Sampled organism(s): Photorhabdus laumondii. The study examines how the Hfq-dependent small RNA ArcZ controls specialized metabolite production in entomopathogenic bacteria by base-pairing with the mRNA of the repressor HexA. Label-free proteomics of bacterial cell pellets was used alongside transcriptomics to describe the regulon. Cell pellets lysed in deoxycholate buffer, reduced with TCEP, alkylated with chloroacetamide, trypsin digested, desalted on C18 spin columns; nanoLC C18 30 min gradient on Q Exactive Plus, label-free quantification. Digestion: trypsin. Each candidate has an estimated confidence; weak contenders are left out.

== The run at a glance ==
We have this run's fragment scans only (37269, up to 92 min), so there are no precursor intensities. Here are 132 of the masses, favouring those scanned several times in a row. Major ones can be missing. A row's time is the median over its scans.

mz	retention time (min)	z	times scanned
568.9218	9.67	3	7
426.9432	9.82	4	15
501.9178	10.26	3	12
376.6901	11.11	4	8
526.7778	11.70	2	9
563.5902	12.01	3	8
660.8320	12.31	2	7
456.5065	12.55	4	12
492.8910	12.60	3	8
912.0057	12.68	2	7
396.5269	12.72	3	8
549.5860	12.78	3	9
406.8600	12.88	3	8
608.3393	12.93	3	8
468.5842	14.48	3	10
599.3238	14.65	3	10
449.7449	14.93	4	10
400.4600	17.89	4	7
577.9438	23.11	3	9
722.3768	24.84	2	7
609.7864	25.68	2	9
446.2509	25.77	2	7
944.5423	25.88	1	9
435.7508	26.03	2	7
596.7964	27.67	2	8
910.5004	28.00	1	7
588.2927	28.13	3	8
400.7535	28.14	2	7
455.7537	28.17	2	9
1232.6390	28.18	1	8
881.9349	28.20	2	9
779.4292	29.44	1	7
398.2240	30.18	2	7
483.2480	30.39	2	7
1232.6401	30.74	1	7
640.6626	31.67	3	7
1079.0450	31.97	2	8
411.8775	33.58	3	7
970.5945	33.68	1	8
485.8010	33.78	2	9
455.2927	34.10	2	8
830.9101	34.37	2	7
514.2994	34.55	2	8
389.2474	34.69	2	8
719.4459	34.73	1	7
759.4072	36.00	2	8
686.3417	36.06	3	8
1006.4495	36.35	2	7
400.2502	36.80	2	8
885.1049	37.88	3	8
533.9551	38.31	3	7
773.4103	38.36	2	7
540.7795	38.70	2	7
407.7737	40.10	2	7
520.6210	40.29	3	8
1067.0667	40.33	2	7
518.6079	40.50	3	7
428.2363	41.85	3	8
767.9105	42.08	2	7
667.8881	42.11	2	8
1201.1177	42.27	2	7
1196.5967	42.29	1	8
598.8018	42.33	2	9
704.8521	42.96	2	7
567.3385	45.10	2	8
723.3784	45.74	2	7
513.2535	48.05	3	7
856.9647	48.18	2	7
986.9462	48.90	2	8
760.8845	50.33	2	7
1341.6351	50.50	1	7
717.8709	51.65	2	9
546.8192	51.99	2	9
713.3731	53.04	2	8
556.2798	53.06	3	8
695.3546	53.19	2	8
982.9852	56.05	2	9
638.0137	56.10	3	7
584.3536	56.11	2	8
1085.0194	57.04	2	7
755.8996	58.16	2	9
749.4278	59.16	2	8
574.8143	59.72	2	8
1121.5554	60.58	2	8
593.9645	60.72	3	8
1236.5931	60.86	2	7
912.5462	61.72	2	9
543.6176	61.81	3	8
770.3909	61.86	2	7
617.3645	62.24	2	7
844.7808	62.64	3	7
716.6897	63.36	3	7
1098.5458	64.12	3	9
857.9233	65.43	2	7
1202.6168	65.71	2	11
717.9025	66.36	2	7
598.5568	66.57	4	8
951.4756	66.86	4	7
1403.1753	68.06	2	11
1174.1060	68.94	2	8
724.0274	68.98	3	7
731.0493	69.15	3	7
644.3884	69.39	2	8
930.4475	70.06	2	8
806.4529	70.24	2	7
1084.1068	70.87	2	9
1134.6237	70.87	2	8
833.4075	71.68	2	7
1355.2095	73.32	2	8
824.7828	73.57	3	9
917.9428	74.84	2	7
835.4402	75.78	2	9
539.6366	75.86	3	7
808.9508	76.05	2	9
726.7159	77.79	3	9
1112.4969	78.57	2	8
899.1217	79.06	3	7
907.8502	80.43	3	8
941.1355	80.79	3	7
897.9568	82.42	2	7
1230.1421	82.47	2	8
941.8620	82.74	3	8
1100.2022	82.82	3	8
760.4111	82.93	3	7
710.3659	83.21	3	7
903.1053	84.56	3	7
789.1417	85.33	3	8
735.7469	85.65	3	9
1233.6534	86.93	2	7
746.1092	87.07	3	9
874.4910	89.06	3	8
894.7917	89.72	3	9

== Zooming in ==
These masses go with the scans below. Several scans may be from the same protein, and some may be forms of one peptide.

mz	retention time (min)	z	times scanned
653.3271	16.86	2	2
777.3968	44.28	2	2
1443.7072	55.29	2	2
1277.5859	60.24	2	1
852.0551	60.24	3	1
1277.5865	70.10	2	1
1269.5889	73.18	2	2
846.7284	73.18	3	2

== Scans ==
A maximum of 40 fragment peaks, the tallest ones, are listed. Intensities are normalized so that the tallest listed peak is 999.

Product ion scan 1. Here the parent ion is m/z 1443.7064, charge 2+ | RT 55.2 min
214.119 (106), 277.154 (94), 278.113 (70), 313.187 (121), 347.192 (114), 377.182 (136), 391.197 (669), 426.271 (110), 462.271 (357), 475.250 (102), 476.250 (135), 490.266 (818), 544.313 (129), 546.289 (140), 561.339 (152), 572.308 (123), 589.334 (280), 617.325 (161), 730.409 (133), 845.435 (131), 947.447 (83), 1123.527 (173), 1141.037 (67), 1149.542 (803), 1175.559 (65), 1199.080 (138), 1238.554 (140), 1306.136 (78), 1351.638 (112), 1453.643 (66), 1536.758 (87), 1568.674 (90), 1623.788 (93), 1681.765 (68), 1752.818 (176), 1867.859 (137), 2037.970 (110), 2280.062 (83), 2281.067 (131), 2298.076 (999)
Likeliest peptide: LYNVVPYGIDESGKIDYDDIAAQAEK
Match confidence: high
From: Serine hydroxymethyltransferase (glyA, Q7N216)
Peak assignments: {"214.119": "int NV", "277.154": "b2", "278.113": "int YN", "313.187": "int NVV", "347.192": "y3", "377.182": "int YNV", "391.197": "b3", "462.271": "a4", "475.250": "y4", "476.250": "int YNVV", "490.266": "b4", "546.289": "y5", "561.339": "a5", "572.308": "b5-17", "589.334": "b5", "617.325": "y6", "730.409": "y7", "845.435": "y8", "1123.527": "y10", "1141.037": "y21-17^2+", "1149.542": "y21^2+", "1199.080": "y22^2+", "1238.554": "y11", "1306.136": "b24^2+", "1351.638": "y12", "1536.758": "y14", "1623.788": "y15", "1752.818": "y16", "1867.859": "y17", "2037.970": "y19", "2280.062": "y21-18", "2281.067": "y21-17", "2298.076": "y21"}

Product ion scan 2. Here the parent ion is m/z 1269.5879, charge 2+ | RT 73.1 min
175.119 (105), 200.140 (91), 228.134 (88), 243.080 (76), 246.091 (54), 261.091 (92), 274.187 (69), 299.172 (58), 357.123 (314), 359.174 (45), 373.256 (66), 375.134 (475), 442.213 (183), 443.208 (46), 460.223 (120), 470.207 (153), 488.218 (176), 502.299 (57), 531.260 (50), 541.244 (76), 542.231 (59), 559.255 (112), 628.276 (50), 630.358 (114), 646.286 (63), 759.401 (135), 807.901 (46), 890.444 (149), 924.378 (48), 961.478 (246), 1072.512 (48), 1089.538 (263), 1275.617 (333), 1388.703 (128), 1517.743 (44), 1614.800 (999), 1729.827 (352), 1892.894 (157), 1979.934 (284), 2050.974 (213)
Likeliest peptide: EMNIASYDPELWQAMEQEVVR
Match confidence: high
From: Serine hydroxymethyltransferase (glyA, Q7N216)
Peak assignments: {"175.119": "y1", "200.140": "int NI-28", "228.134": "int NI", "243.080": "b2-18", "246.091": "int MN", "261.091": "b2", "274.187": "y2", "299.172": "int NIA", "357.123": "b3-18", "359.174": "int MNI", "373.256": "y3", "375.134": "b3", "460.223": "a4", "470.207": "b4-18", "488.218": "b4", "502.299": "y4", "531.260": "a5", "541.244": "b5-18", "542.231": "b5-17", "559.255": "b5", "628.276": "b6-18", "630.358": "y5", "646.286": "b6", "759.401": "y6", "807.901": "y13^2+", "890.444": "y7", "924.378": "b8", "961.478": "y8", "1072.512": "y9-17", "1089.538": "y9", "1275.617": "y10", "1388.703": "y11", "1517.743": "y12", "1614.800": "y13", "1729.827": "y14", "1892.894": "y15", "1979.934": "y16", "2050.974": "y17"}

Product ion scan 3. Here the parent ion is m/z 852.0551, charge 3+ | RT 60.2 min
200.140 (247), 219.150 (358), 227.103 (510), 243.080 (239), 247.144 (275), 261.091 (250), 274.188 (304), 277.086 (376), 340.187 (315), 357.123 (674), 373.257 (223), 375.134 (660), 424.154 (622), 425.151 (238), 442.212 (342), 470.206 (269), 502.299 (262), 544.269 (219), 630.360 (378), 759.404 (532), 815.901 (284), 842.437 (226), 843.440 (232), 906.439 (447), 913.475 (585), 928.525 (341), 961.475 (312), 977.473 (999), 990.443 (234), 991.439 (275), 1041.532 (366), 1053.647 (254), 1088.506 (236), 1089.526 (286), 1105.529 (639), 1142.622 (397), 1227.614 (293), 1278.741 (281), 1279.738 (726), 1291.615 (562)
Compared with scan 2, this peptide measures about 15.98 Da heavier. Shared peaks include that scan's b2, b3, y2, y3, y4, y5 and y6. Shifted by that mass, divided by the ion's charge: scan 2's y7 to 906.439, y8 to 977.473, y9 to 1105.529, y10 to 1291.615, y13^2+ to 815.901.
Likeliest peptide: EMNIASYDPELWQAM[Oxidation]EQEVVR
Match confidence: high
From: Serine hydroxymethyltransferase (glyA, Q7N216)
Peak assignments: {"227.103": "int PE", "243.080": "b2-18", "261.091": "b2", "274.188": "y2", "277.086": "int M[Oxidation]E", "340.187": "int PEL", "357.123": "b3-18", "373.257": "y3", "375.134": "b3", "470.206": "b4-18", "502.299": "y4", "544.269": "y9-18^2+", "630.360": "y5", "759.404": "y6", "815.901": "y13^2+", "842.437": "y7-64", "843.440": "y7-64 isotope", "906.439": "y7", "913.475": "y8-64", "977.473": "y8", "1041.532": "y9-64", "1088.506": "y9-17", "1089.526": "y9-17 isotope", "1105.529": "y9", "1227.614": "y10-64", "1291.615": "y10"}

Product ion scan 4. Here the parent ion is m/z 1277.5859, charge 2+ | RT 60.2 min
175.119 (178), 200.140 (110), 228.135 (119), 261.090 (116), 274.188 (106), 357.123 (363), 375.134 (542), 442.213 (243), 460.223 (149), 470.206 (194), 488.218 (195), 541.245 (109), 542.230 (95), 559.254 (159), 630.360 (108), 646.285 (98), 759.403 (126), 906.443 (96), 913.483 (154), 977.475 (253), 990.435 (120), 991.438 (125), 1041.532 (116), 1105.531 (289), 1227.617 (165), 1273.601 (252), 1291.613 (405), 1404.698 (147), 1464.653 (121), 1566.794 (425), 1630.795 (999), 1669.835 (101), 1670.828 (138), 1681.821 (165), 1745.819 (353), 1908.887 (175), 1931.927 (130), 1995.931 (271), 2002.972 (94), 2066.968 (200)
The same neutral mass as scan 3, at another charge and at about the same time. Shared peaks include scan 3's b3, y2, y5, y6, y7, y8, y9 and y10.
Likeliest peptide: EMNIASYDPELWQAM[Oxidation]EQEVVR
Match confidence: high
From: Serine hydroxymethyltransferase (glyA, Q7N216)
Peak assignments: {"175.119": "y1", "200.140": "int NI-28", "228.135": "int NI", "261.090": "b2", "274.188": "y2", "357.123": "b3-18", "375.134": "b3", "460.223": "a4", "470.206": "b4-18", "488.218": "b4", "541.245": "b5-18", "542.230": "b5-17", "559.254": "b5", "630.360": "y5", "646.285": "b6", "759.403": "y6", "906.443": "y7", "913.483": "y8-64", "977.475": "y8", "1041.532": "y9-64", "1105.531": "y9", "1227.617": "y10-64", "1273.601": "y10-18", "1291.613": "y10", "1404.698": "y11", "1566.794": "y13-64", "1630.795": "y13", "1681.821": "y14-64", "1745.819": "y14", "1908.887": "y15", "1931.927": "y16-64", "1995.931": "y16", "2002.972": "y17-64", "2066.968": "y17"}

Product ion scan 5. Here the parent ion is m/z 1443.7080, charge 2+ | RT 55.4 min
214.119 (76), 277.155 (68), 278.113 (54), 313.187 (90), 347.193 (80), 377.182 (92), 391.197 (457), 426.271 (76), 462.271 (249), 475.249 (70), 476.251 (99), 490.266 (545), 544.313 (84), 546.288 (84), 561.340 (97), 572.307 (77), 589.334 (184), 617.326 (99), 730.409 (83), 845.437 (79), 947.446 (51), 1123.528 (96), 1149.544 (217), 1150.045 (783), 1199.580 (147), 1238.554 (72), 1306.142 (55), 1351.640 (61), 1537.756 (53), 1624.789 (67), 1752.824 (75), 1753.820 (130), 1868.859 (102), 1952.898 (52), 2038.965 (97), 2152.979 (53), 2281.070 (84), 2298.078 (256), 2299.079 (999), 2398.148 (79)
The same precursor as scan 1 and at about the same time. The peaks in common include scan 1's y7, y8, y10, y11, y12, y16, y21 and y21^2+.
Likeliest peptide: LYNVVPYGIDESGKIDYDDIAAQAEK
Match confidence: high
From: Serine hydroxymethyltransferase (glyA, Q7N216)
Peak assignments: {"214.119": "int NV", "277.155": "b2", "278.113": "int YN", "313.187": "int NVV", "347.193": "y3", "377.182": "int YNV", "391.197": "b3", "462.271": "a4", "475.249": "y4", "476.251": "int YNVV", "490.266": "b4", "546.288": "y5", "561.340": "a5", "572.307": "b5-17", "589.334": "b5", "617.326": "y6", "730.409": "y7", "845.437": "y8", "1123.528": "y10", "1149.544": "y21^2+", "1238.554": "y11", "1306.142": "b24^2+", "1351.640": "y12", "1752.824": "y16", "1753.820": "y16 isotope", "2281.070": "y21-17", "2298.078": "y21"}

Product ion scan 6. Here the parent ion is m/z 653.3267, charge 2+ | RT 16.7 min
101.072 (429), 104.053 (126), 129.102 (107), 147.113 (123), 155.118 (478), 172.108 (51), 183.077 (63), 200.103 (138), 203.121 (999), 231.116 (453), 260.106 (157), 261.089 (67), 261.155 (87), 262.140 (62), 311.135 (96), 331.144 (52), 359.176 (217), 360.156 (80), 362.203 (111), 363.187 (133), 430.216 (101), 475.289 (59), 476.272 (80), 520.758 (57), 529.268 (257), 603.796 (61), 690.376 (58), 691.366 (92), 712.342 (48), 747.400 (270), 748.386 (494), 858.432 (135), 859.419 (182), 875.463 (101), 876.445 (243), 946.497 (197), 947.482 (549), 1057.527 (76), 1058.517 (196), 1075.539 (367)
Likeliest peptide: VMQAQGSQLTN[Deamidated]K
Match confidence: fairly high
From: Serine hydroxymethyltransferase (glyA, Q7N216)
Peak assignments: {"101.072": "imm(Q)", "104.053": "imm(M)", "129.102": "y1-18", "147.113": "y1", "172.108": "int QA-28", "200.103": "int QA", "203.121": "a2", "231.116": "b2", "260.106": "int MQ", "262.140": "y2", "331.144": "int MQA", "359.176": "b3", "363.187": "y3", "430.216": "b4", "476.272": "y4", "529.268": "y10-18^2+", "603.796": "y11^2+", "691.366": "y6", "748.386": "y7", "858.432": "y8-18", "859.419": "y8-17", "876.445": "y8", "947.482": "y9", "1057.527": "y10-18", "1058.517": "y10-17", "1075.539": "y10"}

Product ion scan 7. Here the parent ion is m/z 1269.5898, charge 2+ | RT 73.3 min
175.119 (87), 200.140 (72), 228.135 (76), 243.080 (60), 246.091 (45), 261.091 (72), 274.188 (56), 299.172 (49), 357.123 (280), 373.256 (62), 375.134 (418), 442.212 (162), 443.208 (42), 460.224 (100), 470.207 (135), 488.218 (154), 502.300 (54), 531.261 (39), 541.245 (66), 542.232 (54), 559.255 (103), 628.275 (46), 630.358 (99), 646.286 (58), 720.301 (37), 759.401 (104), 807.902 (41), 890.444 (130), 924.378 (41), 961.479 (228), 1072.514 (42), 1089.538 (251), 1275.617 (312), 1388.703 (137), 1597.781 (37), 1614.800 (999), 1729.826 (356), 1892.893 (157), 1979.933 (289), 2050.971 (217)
Same precursor as scan 2 and at about the same time. Shared peaks include scan 2's y10, y11, y13, y13^2+, y14, y15, y16 and y17.
Likeliest peptide: EMNIASYDPELWQAMEQEVVR
Match confidence: high
From: Serine hydroxymethyltransferase (glyA, Q7N216)
Peak assignments: {"175.119": "y1", "200.140": "int NI-28", "228.135": "int NI", "243.080": "b2-18", "246.091": "int MN", "261.091": "b2", "274.188": "y2", "299.172": "int NIA", "357.123": "b3-18", "373.256": "y3", "375.134": "b3", "460.224": "a4", "470.207": "b4-18", "488.218": "b4", "502.300": "y4", "531.261": "a5", "541.245": "b5-18", "542.232": "b5-17", "559.255": "b5", "628.275": "b6-18", "630.358": "y5", "646.286": "b6", "759.401": "y6", "807.902": "y13^2+", "890.444": "y7", "924.378": "b8", "961.479": "y8", "1072.514": "y9-17", "1089.538": "y9", "1275.617": "y10", "1388.703": "y11", "1597.781": "y13-17", "1614.800": "y13", "1729.826": "y14", "1892.893": "y15", "1979.933": "y16", "2050.971": "y17"}

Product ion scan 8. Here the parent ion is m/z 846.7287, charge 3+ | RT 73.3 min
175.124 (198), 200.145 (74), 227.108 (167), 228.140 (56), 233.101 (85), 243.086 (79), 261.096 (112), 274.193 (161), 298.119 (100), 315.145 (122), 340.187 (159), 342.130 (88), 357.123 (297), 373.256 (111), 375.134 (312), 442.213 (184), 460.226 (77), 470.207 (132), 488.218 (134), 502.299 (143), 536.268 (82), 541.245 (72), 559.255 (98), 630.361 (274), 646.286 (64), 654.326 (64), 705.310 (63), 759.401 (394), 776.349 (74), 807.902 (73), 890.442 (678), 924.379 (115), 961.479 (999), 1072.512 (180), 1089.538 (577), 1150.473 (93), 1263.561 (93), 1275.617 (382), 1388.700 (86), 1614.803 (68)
Same neutral mass as scan 7, at another charge and at about the same time. Shared peaks include that scan's y6, y7, y8, y9, y10, y11, y13 and y13^2+.
Likeliest peptide: EMNIASYDPELWQAMEQEVVR
Match confidence: high
From: Serine hydroxymethyltransferase (glyA, Q7N216)
Peak assignments: {"315.145": "int WQ", "340.187": "int PEL", "342.130": "int DPE", "357.123": "b3-18", "373.256": "y3", "375.134": "b3", "460.226": "a4", "470.207": "b4-18", "488.218": "b4", "502.299": "y4", "536.268": "y9-18^2+", "541.245": "b5-18", "559.255": "b5", "630.361": "y5", "646.286": "b6", "654.326": "int PELWQ", "759.401": "y6", "807.902": "y13^2+", "890.442": "y7", "924.379": "b8", "961.479": "y8", "1072.512": "y9-17", "1089.538": "y9", "1150.473": "b10", "1263.561": "b11", "1275.617": "y10", "1388.700": "y11", "1614.803": "y13"}

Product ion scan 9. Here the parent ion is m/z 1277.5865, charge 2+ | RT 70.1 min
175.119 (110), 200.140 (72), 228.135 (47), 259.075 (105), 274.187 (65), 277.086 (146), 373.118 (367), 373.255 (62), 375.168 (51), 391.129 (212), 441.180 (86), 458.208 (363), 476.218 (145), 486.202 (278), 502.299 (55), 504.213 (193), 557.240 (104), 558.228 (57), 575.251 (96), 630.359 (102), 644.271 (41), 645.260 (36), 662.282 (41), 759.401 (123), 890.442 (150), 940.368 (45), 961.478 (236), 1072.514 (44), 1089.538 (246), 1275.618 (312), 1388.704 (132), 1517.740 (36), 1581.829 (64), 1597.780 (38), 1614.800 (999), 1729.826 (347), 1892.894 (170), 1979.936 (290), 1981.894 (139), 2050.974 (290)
Same precursor as scan 4, but 10 min later. A modification may sit on another residue here, which would move the fragments between the two sites. Shared peaks include that scan's y1, y2, y5 and y6.
Likeliest peptide: EM[Oxidation]NIASYDPELWQAMEQEVVR
Match confidence: high
From: Serine hydroxymethyltransferase (glyA, Q7N216)
Peak assignments: {"175.119": "y1", "200.140": "int NI-28", "228.135": "int NI", "259.075": "b2-18", "274.187": "y2", "277.086": "b2", "373.118": "b3-18", "373.255": "y3", "375.168": "int M[Oxidation]NI", "391.129": "b3", "476.218": "a4", "486.202": "b4-18", "502.299": "y4", "504.213": "b4", "557.240": "b5-18", "558.228": "b5-17", "575.251": "b5", "630.359": "y5", "644.271": "b6-18", "645.260": "b6-17", "662.282": "b6", "759.401": "y6", "890.442": "y7", "940.368": "b8", "961.478": "y8", "1072.514": "y9-17", "1089.538": "y9", "1275.618": "y10", "1388.704": "y11", "1517.740": "y12", "1597.780": "y13-17", "1614.800": "y13", "1729.826": "y14", "1892.894": "y15", "1979.936": "y16", "2050.974": "y17"}

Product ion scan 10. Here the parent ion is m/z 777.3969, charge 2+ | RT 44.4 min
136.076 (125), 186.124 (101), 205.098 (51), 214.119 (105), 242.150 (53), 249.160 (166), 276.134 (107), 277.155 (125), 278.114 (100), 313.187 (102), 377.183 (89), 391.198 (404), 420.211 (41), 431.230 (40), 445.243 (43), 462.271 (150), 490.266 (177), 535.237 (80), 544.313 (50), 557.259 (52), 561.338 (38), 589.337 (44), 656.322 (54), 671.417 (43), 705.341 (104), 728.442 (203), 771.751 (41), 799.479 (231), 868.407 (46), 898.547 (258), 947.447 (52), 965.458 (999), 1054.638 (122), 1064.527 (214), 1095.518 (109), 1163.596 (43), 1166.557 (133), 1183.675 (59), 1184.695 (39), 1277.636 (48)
Relative to scan 1, this peptide measures about 1332.62 Da lighter. The peaks in common include that scan's b2, b3, b4 and b5. Shifted by that mass: that scan's y17 to 535.237 (y5 here), y19 to 705.341 (y7 here), y21 to 965.458 (y9 here).
Likeliest peptide: LYNVVPYGIDESGK
Match confidence: high
From: Serine hydroxymethyltransferase (glyA, Q7N216)
Peak assignments: {"136.076": "imm(Y)", "186.124": "y2-18", "214.119": "int NV", "249.160": "a2", "277.155": "b2", "278.114": "int YN", "313.187": "int NVV", "377.183": "int YNV", "391.198": "b3", "420.211": "y4", "431.230": "int PYGI", "462.271": "a4", "490.266": "b4", "535.237": "y5", "561.338": "a5", "589.337": "b5", "705.341": "y7", "868.407": "y8", "947.447": "y9-18", "965.458": "y9", "1064.527": "y10", "1163.596": "y11", "1277.636": "y12"}
Probable co-eluting peptide: AAVEEGVVAGGGVALVR, 2+, precursor 777.44. Ions: b3 242.150, b6 557.259, b7 656.322, y7 671.417, y8 728.442, y9 799.479, y10 898.547, y12 1054.638, y13 1183.675

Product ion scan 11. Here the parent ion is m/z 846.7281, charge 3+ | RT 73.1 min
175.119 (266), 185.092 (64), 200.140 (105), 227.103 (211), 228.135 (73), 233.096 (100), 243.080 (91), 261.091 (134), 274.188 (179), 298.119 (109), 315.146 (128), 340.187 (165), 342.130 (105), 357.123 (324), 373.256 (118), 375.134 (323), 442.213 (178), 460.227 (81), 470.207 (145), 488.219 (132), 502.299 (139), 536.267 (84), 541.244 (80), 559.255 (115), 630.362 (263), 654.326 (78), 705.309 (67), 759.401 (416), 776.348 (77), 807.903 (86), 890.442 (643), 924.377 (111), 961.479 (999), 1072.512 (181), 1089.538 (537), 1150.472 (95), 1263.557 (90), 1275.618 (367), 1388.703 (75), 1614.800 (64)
The same neutral mass as scan 2, in a different charge state and at about the same time. Recurring here: scan 2's y6, y7, y8, y9, y10, y11, y13 and y13^2+.
Likeliest peptide: EMNIASYDPELWQAMEQEVVR
Match confidence: high
From: Serine hydroxymethyltransferase (glyA, Q7N216)
Peak assignments: {"175.119": "y1", "200.140": "int NI-28", "227.103": "int PE", "228.135": "int NI", "233.096": "a2", "243.080": "b2-18", "261.091": "b2", "274.188": "y2", "315.146": "int WQ", "340.187": "int PEL", "342.130": "int DPE", "357.123": "b3-18", "373.256": "y3", "375.134": "b3", "460.227": "a4", "470.207": "b4-18", "488.219": "b4", "502.299": "y4", "536.267": "y9-18^2+", "541.244": "b5-18", "559.255": "b5", "630.362": "y5", "654.326": "int PELWQ", "759.401": "y6", "807.903": "y13^2+", "890.442": "y7", "924.377": "b8", "961.479": "y8", "1072.512": "y9-17", "1089.538": "y9", "1150.472": "b10", "1263.557": "b11", "1275.618": "y10", "1388.703": "y11", "1614.800": "y13"}

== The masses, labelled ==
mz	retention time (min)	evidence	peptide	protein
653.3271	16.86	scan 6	VMQAQGSQLTN[Deamidated]K	glyA
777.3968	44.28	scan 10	LYNVVPYGIDESGK	glyA
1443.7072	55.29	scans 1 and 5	LYNVVPYGIDESGKIDYDDIAAQAEK	glyA
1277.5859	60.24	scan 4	EMNIASYDPELWQAM[Oxidation]EQEVVR	glyA
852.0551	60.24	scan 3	EMNIASYDPELWQAM[Oxidation]EQEVVR	glyA
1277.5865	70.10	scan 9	EM[Oxidation]NIASYDPELWQAMEQEVVR	glyA
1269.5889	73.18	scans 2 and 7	EMNIASYDPELWQAMEQEVVR	glyA
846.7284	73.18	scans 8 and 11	EMNIASYDPELWQAMEQEVVR	glyA

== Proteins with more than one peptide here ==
- Scans 1, 2, 3, 4, 5, 6, 7, 8, 9, 10 and 11: 4 peptides of Serine hydroxymethyltransferase (glyA, Q7N216). These scans cover residues 5-25, 43-54 and 139-164 of its 417 residues.